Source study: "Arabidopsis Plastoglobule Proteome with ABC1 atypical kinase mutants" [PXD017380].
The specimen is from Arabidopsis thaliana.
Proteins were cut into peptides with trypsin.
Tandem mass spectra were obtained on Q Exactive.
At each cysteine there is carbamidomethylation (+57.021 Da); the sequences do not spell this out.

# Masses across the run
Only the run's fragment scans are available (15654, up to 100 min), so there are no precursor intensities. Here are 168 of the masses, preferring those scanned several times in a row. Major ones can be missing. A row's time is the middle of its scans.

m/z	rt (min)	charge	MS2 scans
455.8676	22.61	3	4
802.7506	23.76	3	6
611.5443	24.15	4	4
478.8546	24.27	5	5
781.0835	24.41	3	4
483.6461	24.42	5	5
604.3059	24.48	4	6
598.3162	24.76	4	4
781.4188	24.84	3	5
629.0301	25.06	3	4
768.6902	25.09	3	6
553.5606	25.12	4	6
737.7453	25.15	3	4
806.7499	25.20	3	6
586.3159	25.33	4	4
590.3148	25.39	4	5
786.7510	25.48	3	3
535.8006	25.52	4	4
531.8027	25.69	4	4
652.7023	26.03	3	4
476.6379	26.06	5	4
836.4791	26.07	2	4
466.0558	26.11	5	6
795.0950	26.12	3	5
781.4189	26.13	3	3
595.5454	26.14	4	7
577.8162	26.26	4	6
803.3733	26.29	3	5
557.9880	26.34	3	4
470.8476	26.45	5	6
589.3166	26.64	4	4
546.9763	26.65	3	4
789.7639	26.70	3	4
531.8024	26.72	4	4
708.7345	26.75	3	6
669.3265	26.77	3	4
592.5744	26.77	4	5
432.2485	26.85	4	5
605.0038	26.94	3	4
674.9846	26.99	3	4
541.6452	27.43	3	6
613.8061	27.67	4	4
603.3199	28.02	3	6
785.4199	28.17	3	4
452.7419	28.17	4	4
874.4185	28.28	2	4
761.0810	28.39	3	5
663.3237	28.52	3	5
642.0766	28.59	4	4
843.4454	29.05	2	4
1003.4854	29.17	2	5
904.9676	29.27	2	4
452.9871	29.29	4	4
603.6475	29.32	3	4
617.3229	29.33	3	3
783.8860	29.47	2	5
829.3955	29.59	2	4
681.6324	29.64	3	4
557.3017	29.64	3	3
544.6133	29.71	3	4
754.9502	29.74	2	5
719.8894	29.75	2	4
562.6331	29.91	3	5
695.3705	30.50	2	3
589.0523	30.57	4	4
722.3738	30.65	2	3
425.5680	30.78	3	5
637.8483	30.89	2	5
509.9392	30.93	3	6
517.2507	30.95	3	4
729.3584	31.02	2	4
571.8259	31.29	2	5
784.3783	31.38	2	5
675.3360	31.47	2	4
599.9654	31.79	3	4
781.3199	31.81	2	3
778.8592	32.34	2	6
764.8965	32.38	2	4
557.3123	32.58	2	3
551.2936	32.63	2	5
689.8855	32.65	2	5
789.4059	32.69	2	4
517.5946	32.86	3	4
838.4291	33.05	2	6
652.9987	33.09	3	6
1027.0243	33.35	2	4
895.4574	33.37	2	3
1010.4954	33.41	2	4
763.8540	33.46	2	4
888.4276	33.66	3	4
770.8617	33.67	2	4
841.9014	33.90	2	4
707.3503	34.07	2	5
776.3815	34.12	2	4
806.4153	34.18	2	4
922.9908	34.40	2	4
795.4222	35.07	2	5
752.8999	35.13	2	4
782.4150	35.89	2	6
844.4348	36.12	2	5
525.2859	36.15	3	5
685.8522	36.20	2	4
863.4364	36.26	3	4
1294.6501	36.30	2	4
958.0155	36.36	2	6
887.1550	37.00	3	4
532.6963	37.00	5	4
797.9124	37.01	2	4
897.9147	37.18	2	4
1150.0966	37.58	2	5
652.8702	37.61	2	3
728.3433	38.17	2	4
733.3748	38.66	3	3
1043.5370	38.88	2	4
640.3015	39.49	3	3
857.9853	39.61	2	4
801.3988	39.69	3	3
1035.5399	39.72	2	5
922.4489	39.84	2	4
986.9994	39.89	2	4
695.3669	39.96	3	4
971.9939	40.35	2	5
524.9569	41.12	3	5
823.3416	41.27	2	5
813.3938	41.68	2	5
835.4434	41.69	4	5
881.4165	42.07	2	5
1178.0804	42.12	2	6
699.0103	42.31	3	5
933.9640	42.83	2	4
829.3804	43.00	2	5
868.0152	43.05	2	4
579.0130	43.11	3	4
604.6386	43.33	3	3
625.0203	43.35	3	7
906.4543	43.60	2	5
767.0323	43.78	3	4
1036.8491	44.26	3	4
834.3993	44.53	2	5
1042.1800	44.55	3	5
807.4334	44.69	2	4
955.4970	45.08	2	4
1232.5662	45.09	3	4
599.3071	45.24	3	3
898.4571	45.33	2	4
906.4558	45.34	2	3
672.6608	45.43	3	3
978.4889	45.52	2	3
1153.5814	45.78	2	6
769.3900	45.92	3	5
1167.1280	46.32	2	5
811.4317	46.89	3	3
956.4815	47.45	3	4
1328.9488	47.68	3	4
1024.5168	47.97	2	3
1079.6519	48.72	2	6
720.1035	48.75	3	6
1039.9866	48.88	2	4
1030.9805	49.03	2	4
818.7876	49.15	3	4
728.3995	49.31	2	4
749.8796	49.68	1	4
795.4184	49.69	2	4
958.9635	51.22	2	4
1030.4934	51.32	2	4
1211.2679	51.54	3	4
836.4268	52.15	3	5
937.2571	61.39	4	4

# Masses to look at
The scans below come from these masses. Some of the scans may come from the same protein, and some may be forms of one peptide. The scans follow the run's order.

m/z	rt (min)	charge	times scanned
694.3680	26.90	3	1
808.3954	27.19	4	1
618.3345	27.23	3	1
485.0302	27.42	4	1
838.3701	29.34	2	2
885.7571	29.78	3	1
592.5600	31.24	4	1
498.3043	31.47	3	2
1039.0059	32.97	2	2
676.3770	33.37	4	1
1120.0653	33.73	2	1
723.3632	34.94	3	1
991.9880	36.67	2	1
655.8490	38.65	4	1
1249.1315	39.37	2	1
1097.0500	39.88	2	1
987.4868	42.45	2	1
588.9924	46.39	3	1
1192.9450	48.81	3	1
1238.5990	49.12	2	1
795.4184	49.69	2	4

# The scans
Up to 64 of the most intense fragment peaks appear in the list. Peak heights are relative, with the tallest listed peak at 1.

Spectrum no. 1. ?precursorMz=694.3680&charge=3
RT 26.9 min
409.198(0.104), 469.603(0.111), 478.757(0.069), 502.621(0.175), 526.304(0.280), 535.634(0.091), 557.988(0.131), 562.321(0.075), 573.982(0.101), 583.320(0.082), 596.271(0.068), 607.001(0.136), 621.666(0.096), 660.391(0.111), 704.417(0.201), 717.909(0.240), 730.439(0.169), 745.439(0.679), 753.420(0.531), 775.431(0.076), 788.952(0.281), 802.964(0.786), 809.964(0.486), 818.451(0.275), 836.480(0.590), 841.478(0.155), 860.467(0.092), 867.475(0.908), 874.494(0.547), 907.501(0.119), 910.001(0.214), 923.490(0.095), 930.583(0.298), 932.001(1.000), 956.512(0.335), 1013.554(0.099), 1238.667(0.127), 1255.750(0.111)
Assignments:
| m/z | ion |
|---|---|
| 409.198 | b3 |
| 478.757 | b8²⁺ |
| 717.909 | b13²⁺ |
| 753.420 | b14²⁺ |
| 802.964 | b15²⁺ |
| 867.475 | b16²⁺ |
| 923.490 | b17-NH3²⁺ |
| 932.001 | b17²⁺ |
| 956.512 | b8 |
| 1238.667 | b11 |
ID: DHRPISLHGPKPVAVEEAE
Certainty: 0.90

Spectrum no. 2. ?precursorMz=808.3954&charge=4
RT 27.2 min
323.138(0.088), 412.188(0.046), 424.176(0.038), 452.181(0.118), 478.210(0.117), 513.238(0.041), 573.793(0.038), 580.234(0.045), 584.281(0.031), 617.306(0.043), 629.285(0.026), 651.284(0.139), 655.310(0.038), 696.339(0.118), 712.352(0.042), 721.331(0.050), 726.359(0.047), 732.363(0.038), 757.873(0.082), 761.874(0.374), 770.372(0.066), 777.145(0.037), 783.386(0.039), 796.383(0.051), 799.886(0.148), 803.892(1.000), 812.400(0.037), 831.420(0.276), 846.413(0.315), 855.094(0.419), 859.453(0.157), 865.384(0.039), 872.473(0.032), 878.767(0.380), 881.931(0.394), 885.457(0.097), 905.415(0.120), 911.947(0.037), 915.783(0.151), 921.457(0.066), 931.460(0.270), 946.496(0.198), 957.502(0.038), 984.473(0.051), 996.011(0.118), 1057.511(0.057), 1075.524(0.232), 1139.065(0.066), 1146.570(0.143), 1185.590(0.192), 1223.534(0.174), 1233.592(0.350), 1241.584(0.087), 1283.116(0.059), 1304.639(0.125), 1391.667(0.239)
Assignments:
| m/z | ion |
|---|---|
| 323.138 | b4-NH3 |
| 452.181 | b5-NH3 |
| 478.210 | y4 |
| 573.793 | y11²⁺ |
| 580.234 | b6-NH3 |
| 617.306 | y12²⁺ |
| 651.284 | b7-NH3 |
| 696.339 | y14²⁺ |
| 721.331 | b8-H2O |
| 761.874 | b17-NH3²⁺ |
| 770.372 | b17²⁺ |
| 783.386 | y25³⁺ |
| 803.892 | precursor-H2O⁴⁺ |
| 812.400 | y26³⁺ |
| 831.420 | y27³⁺ |
| 846.413 | y18²⁺ |
| 855.094 | y28³⁺ |
| 859.453 | y8 |
| 865.384 | b10-H2O |
| 878.767 | y29³⁺ |
| 881.931 | y19²⁺ |
| 911.947 | b21-NH3²⁺ |
| 921.457 | y30³⁺ |
| 931.460 | y20²⁺ |
| 946.496 | y9 |
| 1057.511 | y10-H2O |
| 1075.524 | y10 |
| 1139.065 | y24²⁺ |
| 1146.570 | y11 |
| 1223.534 | b14-H2O |
| 1233.592 | y12 |
| 1304.639 | y13 |
| 1391.667 | y14 |
ID: QGPGEQAAGSASEAKVAGATASASAESGPKVSEDK
Certainty: 0.99

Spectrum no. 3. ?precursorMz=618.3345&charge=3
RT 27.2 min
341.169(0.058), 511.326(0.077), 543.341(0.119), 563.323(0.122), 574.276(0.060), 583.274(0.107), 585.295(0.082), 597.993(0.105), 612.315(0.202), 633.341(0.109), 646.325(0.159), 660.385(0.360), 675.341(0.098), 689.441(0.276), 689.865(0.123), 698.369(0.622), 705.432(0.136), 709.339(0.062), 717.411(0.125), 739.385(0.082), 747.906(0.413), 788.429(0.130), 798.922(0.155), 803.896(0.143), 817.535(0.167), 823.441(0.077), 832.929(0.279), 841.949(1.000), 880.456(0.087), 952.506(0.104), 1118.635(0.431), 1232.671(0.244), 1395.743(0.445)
Assignments:
| m/z | ion |
|---|---|
| 574.276 | b11-NH3²⁺ |
| 689.441 | y6 |
| 689.865 | y12-NH3²⁺ |
| 698.369 | y12²⁺ |
| 739.385 | y13-NH3²⁺ |
| 747.906 | y13²⁺ |
| 817.535 | y7 |
| 841.949 | y15²⁺ |
| 1118.635 | y10 |
| 1232.671 | y11 |
| 1395.743 | y12 |
ID: AVSTVYNGEDKPGFLKK
Certainty: 0.90

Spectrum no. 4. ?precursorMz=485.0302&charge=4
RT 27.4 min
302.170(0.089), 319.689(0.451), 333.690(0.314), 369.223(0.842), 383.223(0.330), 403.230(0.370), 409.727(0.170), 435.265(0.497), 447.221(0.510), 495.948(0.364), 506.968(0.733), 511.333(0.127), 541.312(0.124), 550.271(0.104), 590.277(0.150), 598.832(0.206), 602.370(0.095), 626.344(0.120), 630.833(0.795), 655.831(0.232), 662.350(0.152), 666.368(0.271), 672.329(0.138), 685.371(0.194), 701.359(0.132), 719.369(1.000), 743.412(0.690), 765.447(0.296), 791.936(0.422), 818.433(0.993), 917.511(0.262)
Assignments:
| m/z | ion |
|---|---|
| 409.727 | y8²⁺ |
| 447.221 | y4 |
| 495.948 | y14³⁺ |
| 630.833 | y12²⁺ |
| 662.350 | y6 |
| 666.368 | PPKPM(+15.99)V internal |
| 701.359 | y7-H2O |
| 719.369 | y7 |
| 743.412 | y14²⁺ |
| 791.936 | y15²⁺ |
| 818.433 | y8 |
| 917.511 | y9 |
ID: AGLIPPKPM(+15.99)VVVGSKN(+0.98)GQK
Certainty: 0.70
Could also be: AGLIPPKP(+15.99)MVVVGSKN(+0.98)GQK 0.10
Same sequence; the site is what is uncertain.

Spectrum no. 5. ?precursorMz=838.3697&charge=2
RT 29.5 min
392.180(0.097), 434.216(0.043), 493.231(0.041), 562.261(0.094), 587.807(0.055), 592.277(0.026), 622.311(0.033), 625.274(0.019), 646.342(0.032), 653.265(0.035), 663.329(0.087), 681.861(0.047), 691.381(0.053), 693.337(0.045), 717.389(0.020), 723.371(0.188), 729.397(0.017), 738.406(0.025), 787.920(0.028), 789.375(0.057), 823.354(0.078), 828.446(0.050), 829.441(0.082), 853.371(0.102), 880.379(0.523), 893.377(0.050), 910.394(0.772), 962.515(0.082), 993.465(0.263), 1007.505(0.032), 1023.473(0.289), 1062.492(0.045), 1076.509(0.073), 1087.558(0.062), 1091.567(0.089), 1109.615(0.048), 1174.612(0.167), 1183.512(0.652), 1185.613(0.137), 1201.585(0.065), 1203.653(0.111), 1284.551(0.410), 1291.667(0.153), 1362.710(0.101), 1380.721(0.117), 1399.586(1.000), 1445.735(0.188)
Assignments:
| m/z | ion |
|---|---|
| 392.180 | b3 |
| 434.216 | y3 |
| 493.231 | b4 |
| 653.265 | b5 |
| 663.329 | y5 |
| 823.354 | y6 |
| 853.371 | b7 |
| 893.377 | y7-NH3 |
| 910.394 | y7 |
| 1023.473 | y8 |
| 1183.512 | y9 |
| 1284.551 | y10 |
| 1399.586 | y11 |
ID: IYDTCISCTQCVR
Certainty: 0.75

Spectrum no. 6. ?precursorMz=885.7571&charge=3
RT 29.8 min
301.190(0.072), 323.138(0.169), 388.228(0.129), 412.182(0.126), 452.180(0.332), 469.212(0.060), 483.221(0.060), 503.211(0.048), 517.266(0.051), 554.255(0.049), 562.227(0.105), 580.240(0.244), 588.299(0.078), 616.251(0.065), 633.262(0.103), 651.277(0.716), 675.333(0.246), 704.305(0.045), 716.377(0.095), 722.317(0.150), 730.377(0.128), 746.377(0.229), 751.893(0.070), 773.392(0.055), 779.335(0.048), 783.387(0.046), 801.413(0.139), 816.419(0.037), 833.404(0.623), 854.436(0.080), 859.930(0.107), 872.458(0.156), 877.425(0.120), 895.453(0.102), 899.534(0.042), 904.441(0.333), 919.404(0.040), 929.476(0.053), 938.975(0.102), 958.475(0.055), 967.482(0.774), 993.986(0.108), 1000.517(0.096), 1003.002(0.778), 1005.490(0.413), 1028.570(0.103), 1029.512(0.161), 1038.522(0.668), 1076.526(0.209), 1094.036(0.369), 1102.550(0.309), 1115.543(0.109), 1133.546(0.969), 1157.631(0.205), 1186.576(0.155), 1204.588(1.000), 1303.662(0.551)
Assignments:
| m/z | ion |
|---|---|
| 301.190 | y3 |
| 323.138 | b4 |
| 412.182 | PGEQ internal |
| 452.180 | b5 |
| 483.221 | PGEQA internal |
| 517.266 | y5 |
| 562.227 | b6-H2O |
| 580.240 | b6 |
| 588.299 | y6 |
| 633.262 | b7-H2O |
| 651.277 | b7 |
| 675.333 | y7 |
| 704.305 | b8-H2O |
| 716.377 | y16²⁺ |
| 722.317 | b8 |
| 746.377 | y8 |
| 751.893 | y17²⁺ |
| 779.335 | b9 |
| 816.419 | y18²⁺ |
| 833.404 | y9 |
| 859.930 | y19²⁺ |
| 895.453 | y20²⁺ |
| 904.441 | y10 |
| 919.404 | b11-H2O |
| 938.975 | y21²⁺ |
| 958.475 | y22-H2O²⁺ |
| 967.482 | y22²⁺ |
| 993.986 | y23-H2O²⁺ |
| 1003.002 | y23²⁺ |
| 1005.490 | y11 |
| 1029.512 | y24-H2O²⁺ |
| 1038.522 | y24²⁺ |
| 1076.526 | y12 |
| 1094.036 | y25-NH3²⁺ |
| 1102.550 | y25²⁺ |
| 1115.543 | y13-H2O |
| 1133.546 | y13 |
| 1186.576 | y14-H2O |
| 1204.588 | y14 |
| 1303.662 | y15 |
ID: (-17.03)-QGPGEQAAGSASEAKVAGATASASAESGPK
Certainty: 0.99

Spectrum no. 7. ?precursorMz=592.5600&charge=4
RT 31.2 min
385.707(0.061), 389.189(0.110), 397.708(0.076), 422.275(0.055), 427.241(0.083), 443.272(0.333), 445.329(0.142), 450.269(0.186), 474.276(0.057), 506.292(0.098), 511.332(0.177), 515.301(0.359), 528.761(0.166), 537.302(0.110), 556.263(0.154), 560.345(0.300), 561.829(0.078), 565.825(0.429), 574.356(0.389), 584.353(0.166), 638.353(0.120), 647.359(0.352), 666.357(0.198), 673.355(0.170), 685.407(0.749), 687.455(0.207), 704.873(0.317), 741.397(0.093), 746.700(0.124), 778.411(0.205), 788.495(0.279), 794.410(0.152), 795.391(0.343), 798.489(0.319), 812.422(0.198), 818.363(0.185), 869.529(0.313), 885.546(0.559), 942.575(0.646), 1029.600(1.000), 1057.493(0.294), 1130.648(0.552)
Assignments:
| m/z | ion |
|---|---|
| 397.708 | b7-H2O²⁺ |
| 443.272 | y8²⁺ |
| 450.269 | b4-NH3 |
| 506.292 | y10-H2O²⁺ |
| 515.301 | y10²⁺ |
| 528.761 | b9-H2O²⁺ |
| 537.302 | b5-NH3 |
| 556.263 | PISEE internal |
| 565.825 | y11²⁺ |
| 574.356 | y5 |
| 638.353 | y12-H2O²⁺ |
| 647.359 | y12²⁺ |
| 666.357 | b6-NH3 |
| 687.455 | y6 |
| 704.873 | y13²⁺ |
| 778.411 | y14²⁺ |
| 788.495 | y7 |
| 794.410 | b7-H2O |
| 795.391 | b7-NH3 |
| 812.422 | b7 |
| 885.546 | y8 |
| 942.575 | y9 |
| 1029.600 | y10 |
| 1057.493 | b9-NH3 |
| 1130.648 | y11 |
ID: QKPISEEFDYTSGPTIEVAKK
Certainty: 0.90

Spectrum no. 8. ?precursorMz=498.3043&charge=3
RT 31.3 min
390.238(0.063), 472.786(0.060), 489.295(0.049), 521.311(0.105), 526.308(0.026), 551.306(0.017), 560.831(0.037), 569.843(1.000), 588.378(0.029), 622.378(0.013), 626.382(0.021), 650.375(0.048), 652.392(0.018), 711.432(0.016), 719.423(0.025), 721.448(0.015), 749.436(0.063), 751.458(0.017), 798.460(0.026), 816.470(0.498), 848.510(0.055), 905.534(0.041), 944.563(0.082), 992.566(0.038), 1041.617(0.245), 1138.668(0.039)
Assignments:
| m/z | ion |
|---|---|
| 390.238 | y4 |
| 472.786 | y9²⁺ |
| 489.295 | y5 |
| 521.311 | y10²⁺ |
| 526.308 | PMVVV internal |
| 551.306 | PPKPM internal |
| 560.831 | y11-H2O²⁺ |
| 569.843 | y11²⁺ |
| 588.378 | y6 |
| 626.382 | y12²⁺ |
| 650.375 | PPKPMV internal |
| 652.392 | PKPMVV internal |
| 711.432 | y14²⁺ |
| 719.423 | y7 |
| 798.460 | y8-H2O |
| 816.470 | y8 |
| 905.534 | b9 |
| 944.563 | y9 |
| 1041.617 | y10 |
| 1138.668 | y11 |
ID: AGLIPPKPMVVVGSK
Certainty: 0.99

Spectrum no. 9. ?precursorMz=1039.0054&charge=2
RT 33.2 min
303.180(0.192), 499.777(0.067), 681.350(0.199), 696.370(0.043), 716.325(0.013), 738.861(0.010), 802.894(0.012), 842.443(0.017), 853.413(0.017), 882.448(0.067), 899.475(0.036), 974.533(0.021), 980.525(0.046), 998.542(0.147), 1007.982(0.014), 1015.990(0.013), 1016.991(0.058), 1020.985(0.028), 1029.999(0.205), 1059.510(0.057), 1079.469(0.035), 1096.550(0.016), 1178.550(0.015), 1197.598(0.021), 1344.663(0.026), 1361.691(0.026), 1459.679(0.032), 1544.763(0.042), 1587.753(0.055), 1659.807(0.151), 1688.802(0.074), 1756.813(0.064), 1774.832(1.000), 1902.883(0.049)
Assignments:
| m/z | ion |
|---|---|
| 303.180 | y2 |
| 681.350 | y11²⁺ |
| 716.325 | b8 |
| 738.861 | y12²⁺ |
| 802.894 | y14²⁺ |
| 853.413 | y15²⁺ |
| 882.448 | y7-NH3 |
| 899.475 | y7 |
| 980.525 | y8-H2O |
| 998.542 | y8 |
| 1029.999 | precursor-H2O²⁺ |
| 1079.469 | b11 |
| 1096.550 | y9-NH3 |
| 1178.550 | b12 |
| 1197.598 | y10-NH3 |
| 1344.663 | y11-NH3 |
| 1361.691 | y11 |
| 1459.679 | y12-NH3 |
| 1544.763 | b15 |
| 1587.753 | y14-NH3 |
| 1659.807 | b16 |
| 1688.802 | y15-NH3 |
| 1756.813 | b17-H2O |
| 1774.832 | b17 |
| 1902.883 | b18 |
ID: GSNITGADFTDVPLRDDQR
Certainty: 0.99

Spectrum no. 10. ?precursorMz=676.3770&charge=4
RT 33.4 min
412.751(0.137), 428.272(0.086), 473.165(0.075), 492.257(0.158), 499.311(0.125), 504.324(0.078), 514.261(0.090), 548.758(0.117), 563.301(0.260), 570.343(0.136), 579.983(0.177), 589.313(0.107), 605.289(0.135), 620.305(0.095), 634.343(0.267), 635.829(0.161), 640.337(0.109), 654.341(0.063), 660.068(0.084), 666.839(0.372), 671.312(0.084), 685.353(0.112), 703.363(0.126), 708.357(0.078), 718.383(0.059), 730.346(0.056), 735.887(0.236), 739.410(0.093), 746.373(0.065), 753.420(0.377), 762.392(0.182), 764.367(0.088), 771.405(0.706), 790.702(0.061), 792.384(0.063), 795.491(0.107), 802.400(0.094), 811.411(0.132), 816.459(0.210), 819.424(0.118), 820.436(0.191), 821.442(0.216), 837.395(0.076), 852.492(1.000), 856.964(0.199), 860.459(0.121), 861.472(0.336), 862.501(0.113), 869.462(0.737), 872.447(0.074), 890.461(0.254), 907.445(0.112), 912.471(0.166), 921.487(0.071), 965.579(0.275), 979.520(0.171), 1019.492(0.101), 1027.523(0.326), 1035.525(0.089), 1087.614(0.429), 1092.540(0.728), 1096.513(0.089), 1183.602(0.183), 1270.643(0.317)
Assignments:
| m/z | ion |
|---|---|
| 514.261 | y9²⁺ |
| 579.983 | y17³⁺ |
| 605.289 | y5 |
| 635.829 | y12²⁺ |
| 640.337 | PEKADV internal |
| 654.341 | b6 |
| 685.353 | y13²⁺ |
| 718.383 | y6 |
| 735.887 | y14²⁺ |
| 753.420 | b7 |
| 762.392 | y15-H2O²⁺ |
| 771.405 | y15²⁺ |
| 802.400 | y7-NH3 |
| 819.424 | y7 |
| 852.492 | b8 |
| 860.459 | y17-H2O²⁺ |
| 869.462 | y17²⁺ |
| 872.447 | y8-H2O |
| 890.461 | y8 |
| 965.579 | b9 |
| 1027.523 | y9 |
| 1183.602 | y11 |
| 1270.643 | y12 |
ID: LPEKADVVIPVATVSGVHATINTNEK
Certainty: 0.99

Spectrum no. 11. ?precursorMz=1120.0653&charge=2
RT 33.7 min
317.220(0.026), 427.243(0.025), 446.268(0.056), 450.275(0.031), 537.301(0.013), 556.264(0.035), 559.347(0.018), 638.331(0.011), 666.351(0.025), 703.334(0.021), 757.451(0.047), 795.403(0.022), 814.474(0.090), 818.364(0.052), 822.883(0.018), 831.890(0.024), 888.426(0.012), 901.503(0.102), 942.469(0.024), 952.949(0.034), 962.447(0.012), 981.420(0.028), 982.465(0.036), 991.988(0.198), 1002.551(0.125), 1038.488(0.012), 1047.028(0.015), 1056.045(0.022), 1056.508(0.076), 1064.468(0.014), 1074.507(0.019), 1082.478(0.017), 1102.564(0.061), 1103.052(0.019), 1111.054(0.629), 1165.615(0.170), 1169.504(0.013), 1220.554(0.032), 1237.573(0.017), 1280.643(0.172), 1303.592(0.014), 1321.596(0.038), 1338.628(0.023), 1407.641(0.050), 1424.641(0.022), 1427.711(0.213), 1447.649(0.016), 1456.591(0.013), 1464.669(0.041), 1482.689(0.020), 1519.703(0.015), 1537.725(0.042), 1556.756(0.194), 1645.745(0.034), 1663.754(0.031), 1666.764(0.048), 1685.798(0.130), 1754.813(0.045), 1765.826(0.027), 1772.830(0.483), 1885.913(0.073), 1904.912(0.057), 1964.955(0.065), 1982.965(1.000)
Against scan 7, the neutral mass is about 128.09 Da lighter. Moved by the same mass: that scan's y6 to 559.347 (y5 here), y8 to 757.451 (y7 here), y9 to 814.474 (y8 here), y10 to 901.503 (y9 here), y11 to 1002.551 (y10 here).
Assignments:
| m/z | ion |
|---|---|
| 317.220 | y3 |
| 450.275 | b4-NH3 |
| 537.301 | b5-NH3 |
| 556.264 | PISEE internal |
| 559.347 | y5 |
| 666.351 | b6-NH3 |
| 703.334 | PISEEF internal |
| 757.451 | y7 |
| 814.474 | y8 |
| 831.890 | b15-H2O²⁺ |
| 888.426 | b16-H2O²⁺ |
| 901.503 | y9 |
| 942.469 | b8-NH3 |
| 952.949 | b17-H2O²⁺ |
| 991.988 | y18²⁺ |
| 1002.551 | y10 |
| 1056.045 | y19²⁺ |
| 1056.508 | b9-H2O |
| 1074.507 | b9 |
| 1111.054 | precursor-H2O²⁺ |
| 1165.615 | y11 |
| 1220.554 | b10-NH3 |
| 1237.573 | b10 |
| 1280.643 | y12 |
| 1321.596 | b11-NH3 |
| 1338.628 | b11 |
| 1407.641 | b12-H2O |
| 1427.711 | y13 |
| 1464.669 | b13-H2O |
| 1482.689 | b13 |
| 1556.756 | y14 |
| 1663.754 | b15-NH3 |
| 1685.798 | y15 |
| 1754.813 | y16-H2O |
| 1772.830 | y16 |
| 1885.913 | y17 |
| 1904.912 | b17-H2O |
| 1964.955 | y18-H2O |
| 1982.965 | y18 |
ID: QKPISEEFDYTSGPTIEVAK
Certainty: 0.99

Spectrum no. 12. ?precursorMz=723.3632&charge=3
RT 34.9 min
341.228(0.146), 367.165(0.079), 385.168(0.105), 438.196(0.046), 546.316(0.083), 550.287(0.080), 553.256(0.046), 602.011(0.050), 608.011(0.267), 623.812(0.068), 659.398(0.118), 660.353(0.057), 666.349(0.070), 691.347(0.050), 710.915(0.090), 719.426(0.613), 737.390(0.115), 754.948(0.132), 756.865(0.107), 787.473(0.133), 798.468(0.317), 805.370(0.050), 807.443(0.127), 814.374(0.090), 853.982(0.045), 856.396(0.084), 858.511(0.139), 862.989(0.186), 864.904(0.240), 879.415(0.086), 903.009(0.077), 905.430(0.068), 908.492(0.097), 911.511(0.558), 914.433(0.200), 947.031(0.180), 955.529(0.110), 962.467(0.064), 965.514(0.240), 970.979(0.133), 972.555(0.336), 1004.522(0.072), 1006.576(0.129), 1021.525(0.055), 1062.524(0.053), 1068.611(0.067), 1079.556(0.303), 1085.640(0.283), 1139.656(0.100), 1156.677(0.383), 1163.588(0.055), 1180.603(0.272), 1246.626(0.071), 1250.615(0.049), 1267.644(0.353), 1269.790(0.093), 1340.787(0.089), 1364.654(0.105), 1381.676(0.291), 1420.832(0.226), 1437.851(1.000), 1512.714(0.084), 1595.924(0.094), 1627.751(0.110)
Assignments:
| m/z | ion |
|---|---|
| 691.347 | y12²⁺ |
| 756.865 | y13²⁺ |
| 805.370 | y14-H2O²⁺ |
| 807.443 | y6 |
| 814.374 | y14²⁺ |
| 856.396 | y15-NH3²⁺ |
| 864.904 | y15²⁺ |
| 905.430 | y16-H2O²⁺ |
| 908.492 | y7 |
| 914.433 | y16²⁺ |
| 962.467 | y17-NH3²⁺ |
| 965.514 | y8 |
| 970.979 | y17²⁺ |
| 1062.524 | y9-NH3 |
| 1079.556 | y9 |
| 1163.588 | y10-NH3 |
| 1180.603 | y10 |
| 1250.615 | y11-NH3 |
| 1267.644 | y11 |
| 1364.654 | y12-NH3 |
| 1381.676 | y12 |
| 1512.714 | y13 |
| 1627.751 | y14 |
ID: NLLVTDMNSTNGTFIEDKR
Certainty: 0.99

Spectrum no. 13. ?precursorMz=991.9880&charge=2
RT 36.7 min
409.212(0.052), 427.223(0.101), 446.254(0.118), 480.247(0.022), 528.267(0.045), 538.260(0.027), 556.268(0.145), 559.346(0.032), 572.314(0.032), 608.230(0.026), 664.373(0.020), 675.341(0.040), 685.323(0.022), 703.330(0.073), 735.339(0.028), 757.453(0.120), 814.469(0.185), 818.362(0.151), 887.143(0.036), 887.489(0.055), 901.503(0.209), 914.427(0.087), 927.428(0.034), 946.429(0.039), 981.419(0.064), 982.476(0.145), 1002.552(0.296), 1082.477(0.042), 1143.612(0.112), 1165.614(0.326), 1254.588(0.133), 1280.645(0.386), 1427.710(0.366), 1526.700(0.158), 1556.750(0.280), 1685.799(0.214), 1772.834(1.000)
Against scan 11, this peptide measures about 256.15 Da lighter. Shared peaks include that scan's y9, y10, y11, y12, y13, y14, y15 and y16. Shifted by that mass: that scan's b9 to 818.362 (b7 here), b10 to 981.419 (b8 here), b11 to 1082.477 (b9 here).
Assignments:
| m/z | ion |
|---|---|
| 409.212 | b4-H2O |
| 427.223 | b4 |
| 446.254 | y4 |
| 528.267 | a5 |
| 538.260 | b5-H2O |
| 556.268 | b5 |
| 559.346 | y5 |
| 675.341 | a6 |
| 685.323 | b6-H2O |
| 703.330 | b6 |
| 757.453 | y7 |
| 814.469 | y8 |
| 818.362 | b7 |
| 901.503 | y9 |
| 981.419 | b8 |
| 1002.552 | y10 |
| 1082.477 | b9 |
| 1165.614 | y11 |
| 1280.645 | y12 |
| 1427.710 | y13 |
| 1556.750 | y14 |
| 1685.799 | y15 |
| 1772.834 | y16 |
ID: PISEEFDYTSGPTIEVAK
Certainty: 0.99

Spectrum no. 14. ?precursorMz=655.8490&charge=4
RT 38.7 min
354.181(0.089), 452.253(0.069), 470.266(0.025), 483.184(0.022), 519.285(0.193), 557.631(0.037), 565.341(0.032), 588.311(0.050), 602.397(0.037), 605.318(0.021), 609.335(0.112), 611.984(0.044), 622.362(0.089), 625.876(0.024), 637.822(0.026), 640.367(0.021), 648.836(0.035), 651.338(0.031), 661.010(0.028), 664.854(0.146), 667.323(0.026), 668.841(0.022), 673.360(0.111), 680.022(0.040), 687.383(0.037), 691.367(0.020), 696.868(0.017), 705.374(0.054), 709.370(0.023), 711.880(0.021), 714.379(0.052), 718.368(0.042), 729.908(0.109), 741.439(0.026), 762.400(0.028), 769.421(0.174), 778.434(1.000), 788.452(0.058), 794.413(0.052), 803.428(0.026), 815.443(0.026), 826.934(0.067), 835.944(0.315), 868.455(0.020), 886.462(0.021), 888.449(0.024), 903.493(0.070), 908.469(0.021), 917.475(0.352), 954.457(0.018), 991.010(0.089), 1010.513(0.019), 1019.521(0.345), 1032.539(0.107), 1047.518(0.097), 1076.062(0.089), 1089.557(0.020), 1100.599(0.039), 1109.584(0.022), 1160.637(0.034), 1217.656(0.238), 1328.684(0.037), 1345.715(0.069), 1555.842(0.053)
Assignments:
| m/z | ion |
|---|---|
| 452.253 | y8²⁺ |
| 470.266 | b4 |
| 519.285 | y14³⁺ |
| 557.631 | y15³⁺ |
| 565.341 | b5-H2O |
| 602.397 | y5 |
| 609.335 | y11²⁺ |
| 611.984 | y16³⁺ |
| 622.362 | b6-H2O |
| 640.367 | b6 |
| 651.338 | precursor-H2O⁴⁺ |
| 661.010 | y17³⁺ |
| 664.854 | y12-NH3²⁺ |
| 673.360 | y12²⁺ |
| 680.022 | y18³⁺ |
| 729.908 | y13²⁺ |
| 769.421 | b7-H2O |
| 778.434 | y14²⁺ |
| 788.452 | y7 |
| 826.934 | y15-H2O²⁺ |
| 835.944 | y15²⁺ |
| 886.462 | y8-NH3 |
| 903.493 | y8 |
| 908.469 | y16-H2O²⁺ |
| 917.475 | y16²⁺ |
| 991.010 | y17²⁺ |
| 1010.513 | y18-H2O²⁺ |
| 1019.521 | y18²⁺ |
| 1032.539 | y9 |
| 1047.518 | b9-H2O |
| 1076.062 | y19²⁺ |
| 1160.637 | y10 |
| 1217.656 | y11 |
| 1328.684 | y12-NH3 |
| 1345.715 | y12 |
| 1555.842 | y14 |
ID: QIEVLGFYDPLQGKEDADRVSLK
Certainty: 0.99

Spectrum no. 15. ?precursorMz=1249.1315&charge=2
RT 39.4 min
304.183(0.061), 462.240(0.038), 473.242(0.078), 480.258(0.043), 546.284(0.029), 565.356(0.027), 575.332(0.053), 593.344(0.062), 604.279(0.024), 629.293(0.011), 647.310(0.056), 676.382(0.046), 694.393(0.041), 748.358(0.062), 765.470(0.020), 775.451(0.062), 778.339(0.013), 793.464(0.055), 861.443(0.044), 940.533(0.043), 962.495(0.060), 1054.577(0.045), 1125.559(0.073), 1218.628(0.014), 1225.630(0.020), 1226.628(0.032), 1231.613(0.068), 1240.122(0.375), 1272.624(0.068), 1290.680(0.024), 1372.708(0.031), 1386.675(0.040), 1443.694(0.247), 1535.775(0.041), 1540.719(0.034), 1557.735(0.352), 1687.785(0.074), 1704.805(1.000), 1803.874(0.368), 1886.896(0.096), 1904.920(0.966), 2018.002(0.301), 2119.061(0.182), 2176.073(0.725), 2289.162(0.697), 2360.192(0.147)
Assignments:
| m/z | ion |
|---|---|
| 462.240 | TVFN internal |
| 480.258 | b5 |
| 575.332 | b6-H2O |
| 593.344 | b6 |
| 629.293 | y6-H2O |
| 647.310 | y6 |
| 676.382 | b7-H2O |
| 694.393 | b7 |
| 748.358 | y7 |
| 765.470 | a8 |
| 775.451 | b8-H2O |
| 793.464 | b8 |
| 861.443 | y8 |
| 940.533 | b9 |
| 962.495 | y9 |
| 1054.577 | b10 |
| 1125.559 | y10 |
| 1225.630 | b12 |
| 1240.122 | precursor-H2O²⁺ |
| 1272.624 | y11 |
| 1372.708 | b13 |
| 1386.675 | y12 |
| 1443.694 | y13 |
| 1535.775 | b14 |
| 1540.719 | y14-NH3 |
| 1557.735 | y14 |
| 1687.785 | y15-NH3 |
| 1704.805 | y15 |
| 1803.874 | y16 |
| 1886.896 | y17-H2O |
| 1904.920 | y17 |
| 2018.002 | y18 |
| 2119.061 | y19 |
| 2176.073 | y20 |
| 2289.162 | y21 |
| 2360.192 | y22 |
ID: HALGTITVFNGNFYTLTTGANER
Certainty: 0.99

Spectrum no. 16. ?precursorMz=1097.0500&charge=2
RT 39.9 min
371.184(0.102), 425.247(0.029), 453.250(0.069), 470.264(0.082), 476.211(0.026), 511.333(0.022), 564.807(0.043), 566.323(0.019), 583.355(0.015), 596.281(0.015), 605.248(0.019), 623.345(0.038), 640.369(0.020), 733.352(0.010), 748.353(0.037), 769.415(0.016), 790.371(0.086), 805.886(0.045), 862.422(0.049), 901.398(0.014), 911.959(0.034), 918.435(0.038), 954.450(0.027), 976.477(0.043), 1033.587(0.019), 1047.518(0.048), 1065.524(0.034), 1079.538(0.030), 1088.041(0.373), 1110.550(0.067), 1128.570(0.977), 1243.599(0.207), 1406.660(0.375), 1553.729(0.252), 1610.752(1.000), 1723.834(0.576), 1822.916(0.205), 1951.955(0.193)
Compared with scan 14, this peptide measures about 427.28 Da lighter. Recurring here: scan 14's b4 and b6. Moved by the same mass: that scan's y8 to 476.211 (y4 here), y9 to 605.248 (y5 here), y10 to 733.352 (y6 here), y11 to 790.371 (y7 here), y12 to 918.435 (y8 here).
Assignments:
| m/z | ion |
|---|---|
| 470.264 | b4 |
| 476.211 | y4 |
| 566.323 | b5-NH3 |
| 583.355 | b5 |
| 605.248 | y5 |
| 623.345 | b6-NH3 |
| 640.369 | b6 |
| 733.352 | y6 |
| 790.371 | y7 |
| 805.886 | y14²⁺ |
| 862.422 | y15²⁺ |
| 901.398 | y8-NH3 |
| 911.959 | y16²⁺ |
| 918.435 | y8 |
| 976.477 | y17²⁺ |
| 1047.518 | b9-H2O |
| 1065.524 | b9 |
| 1088.041 | precursor-H2O²⁺ |
| 1110.550 | y10-H2O |
| 1128.570 | y10 |
| 1243.599 | y11 |
| 1406.660 | y12 |
| 1553.729 | y13 |
| 1610.752 | y14 |
| 1723.834 | y15 |
| 1822.916 | y16 |
| 1951.955 | y17 |
ID: QIEVLGFYDPLQGKEDADR
Certainty: 0.99

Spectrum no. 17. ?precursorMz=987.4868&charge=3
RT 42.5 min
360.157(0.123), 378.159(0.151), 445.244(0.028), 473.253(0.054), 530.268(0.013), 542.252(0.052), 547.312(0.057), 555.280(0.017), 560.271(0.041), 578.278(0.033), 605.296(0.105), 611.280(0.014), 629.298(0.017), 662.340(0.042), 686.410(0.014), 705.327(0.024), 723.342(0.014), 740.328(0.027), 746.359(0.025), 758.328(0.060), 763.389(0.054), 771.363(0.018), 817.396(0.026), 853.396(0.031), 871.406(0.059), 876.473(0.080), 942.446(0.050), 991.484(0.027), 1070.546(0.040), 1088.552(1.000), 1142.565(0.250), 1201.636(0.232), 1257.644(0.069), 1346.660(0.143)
Assignments: none made
ID: no peptide assigned

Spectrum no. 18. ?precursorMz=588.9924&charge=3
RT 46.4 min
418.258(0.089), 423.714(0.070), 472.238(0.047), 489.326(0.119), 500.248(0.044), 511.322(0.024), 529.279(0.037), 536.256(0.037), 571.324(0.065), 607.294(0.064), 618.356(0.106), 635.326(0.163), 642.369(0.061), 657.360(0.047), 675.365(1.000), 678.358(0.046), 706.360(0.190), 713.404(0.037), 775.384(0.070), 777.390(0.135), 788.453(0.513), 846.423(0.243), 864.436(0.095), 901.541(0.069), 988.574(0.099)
Assignments:
| m/z | ion |
|---|---|
| 418.258 | y4 |
| 571.324 | b6-CH4SO |
| 618.356 | y6 |
| 635.326 | b6 |
| 657.360 | y7-H2O |
| 675.365 | y7 |
| 706.360 | b7 |
| 713.404 | b8-CH4SO |
| 777.390 | b8 |
| 788.453 | y8 |
| 846.423 | b9-H2O |
| 864.436 | b9 |
| 901.541 | y9 |
| 988.574 | y10 |
ID: VAM(+15.99)IGFAASLLGEALTGK
Certainty: 0.90

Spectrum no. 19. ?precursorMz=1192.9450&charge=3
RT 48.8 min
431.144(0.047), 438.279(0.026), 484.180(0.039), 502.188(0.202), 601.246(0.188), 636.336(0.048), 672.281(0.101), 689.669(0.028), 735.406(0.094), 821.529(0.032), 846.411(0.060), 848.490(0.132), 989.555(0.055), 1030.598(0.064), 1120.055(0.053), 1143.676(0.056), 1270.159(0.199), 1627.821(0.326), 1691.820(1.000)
Assignments:
| m/z | ion |
|---|---|
| 431.144 | b4 |
| 502.188 | b5 |
| 601.246 | b6 |
| 672.281 | b7 |
| 846.411 | y15²⁺ |
| 989.555 | y9 |
| 1270.159 | y24²⁺ |
| 1627.821 | y15-CH4SO |
| 1691.820 | y15 |
ID: (+42.01)-SGDEAVAAPVVPPVAEAAVIPEDM(+15.99)DVSTALELTVR
Certainty: 0.60

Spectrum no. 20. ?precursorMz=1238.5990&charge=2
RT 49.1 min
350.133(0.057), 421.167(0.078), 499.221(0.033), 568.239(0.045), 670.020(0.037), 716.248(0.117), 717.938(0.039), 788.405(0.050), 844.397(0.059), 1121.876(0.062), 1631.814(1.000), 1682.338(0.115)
Assignments:
| m/z | ion |
|---|---|
| 350.133 | b3 |
| 421.167 | b4 |
| 568.239 | b5 |
| 788.405 | y7 |
| 844.397 | b7 |
| 1631.814 | y14 |
ID: DAYAFLYPFGWQEVVIEGQDK via the M+1 peak
Certainty: 0.90

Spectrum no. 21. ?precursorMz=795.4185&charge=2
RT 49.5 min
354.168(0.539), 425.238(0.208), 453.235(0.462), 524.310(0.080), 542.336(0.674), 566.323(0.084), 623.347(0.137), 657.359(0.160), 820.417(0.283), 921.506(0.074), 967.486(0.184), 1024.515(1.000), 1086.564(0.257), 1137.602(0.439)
Assignments:
| m/z | ion |
|---|---|
| 354.168 | b3 |
| 453.235 | b4 |
| 542.336 | y5 |
| 566.323 | b5 |
| 623.347 | b6 |
| 657.359 | y6 |
| 820.417 | y7 |
| 967.486 | y8 |
| 1024.515 | y9 |
| 1137.602 | y10 |
ID: (-17.03)-QIEVLGFYDPLQGK
Certainty: 0.99

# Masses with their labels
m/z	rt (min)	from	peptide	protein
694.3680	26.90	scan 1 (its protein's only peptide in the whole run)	DHRPISLHGPKPVAVEEAE	At1g49140 (rests on one peptide)
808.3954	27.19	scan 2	QGPGEQAAGSASEAKVAGATASASAESGPKVSEDK	At2g27730
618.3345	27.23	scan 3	AVSTVYNGEDKPGFLKK	STR4
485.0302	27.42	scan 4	AGLIPPKPM(+15.99)VVVGSKN(+0.98)GQK (uncertain)	RPS16-1, if the peptide is right
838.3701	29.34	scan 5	IYDTCISCTQCVR (uncertain)	-
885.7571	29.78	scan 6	(-17.03)-QGPGEQAAGSASEAKVAGATASASAESGPK	At2g27730
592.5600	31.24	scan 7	QKPISEEFDYTSGPTIEVAKK	RPL18
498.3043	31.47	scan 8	AGLIPPKPMVVVGSK	RPS16-1
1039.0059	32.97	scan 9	GSNITGADFTDVPLRDDQR	At2g44920
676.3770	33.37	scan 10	LPEKADVVIPVATVSGVHATINTNEK	hypothetical protein (A0A7G2EBX1)
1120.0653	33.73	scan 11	QKPISEEFDYTSGPTIEVAK	RPL18
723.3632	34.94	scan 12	NLLVTDMNSTNGTFIEDKR	hypothetical protein (A0A7G2EBX1)
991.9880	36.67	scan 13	PISEEFDYTSGPTIEVAK	RPL18
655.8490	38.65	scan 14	QIEVLGFYDPLQGKEDADRVSLK	RPS16-1
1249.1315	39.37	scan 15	HALGTITVFNGNFYTLTTGANER	PPL1
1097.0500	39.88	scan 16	QIEVLGFYDPLQGKEDADR	RPS16-1
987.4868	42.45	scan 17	unknown	-
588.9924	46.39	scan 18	VAM(+15.99)IGFAASLLGEALTGK	PSBS
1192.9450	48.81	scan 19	(+42.01)-SGDEAVAAPVVPPVAEAAVIPEDM(+15.99)DVSTALELTVR (uncertain)	RPS12C, if the peptide is right
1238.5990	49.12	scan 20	DAYAFLYPFGWQEVVIEGQDK via the M+1 peak	PPL1
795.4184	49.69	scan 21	(-17.03)-QIEVLGFYDPLQGK	RPS16-1

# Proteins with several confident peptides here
- Scans 2 and 6: 2 peptides of Uncharacterized protein At2g27730, mitochondrial (At2g27730, Q9ZUX4). These scans cover residues 46-80 of its 113 residues.
- Scans 7, 11 and 13: 3 peptides of Large ribosomal subunit protein uL18c (RPL18, Q9SX68). These scans cover residues 106-126 of its 170 residues.
- Scans 8, 14, 16 and 21: 4 peptides of Small ribosomal subunit protein bS16cy (RPS16-1, O65686). These scans cover residues 33-55 and 80-94 of its 113 residues. Scan 4 may belong here too.
- Scans 10 and 12: 2 peptides of hypothetical protein (AT9943_LOCUS7317, A0A7G2EBX1). These scans cover residues 753-797 of its 840 residues.
- Scans 15 and 20: 2 peptides of PsbP-like protein 1, chloroplastic (PPL1, P82538). These scans cover residues 89-109 and 188-210 of its 230 residues.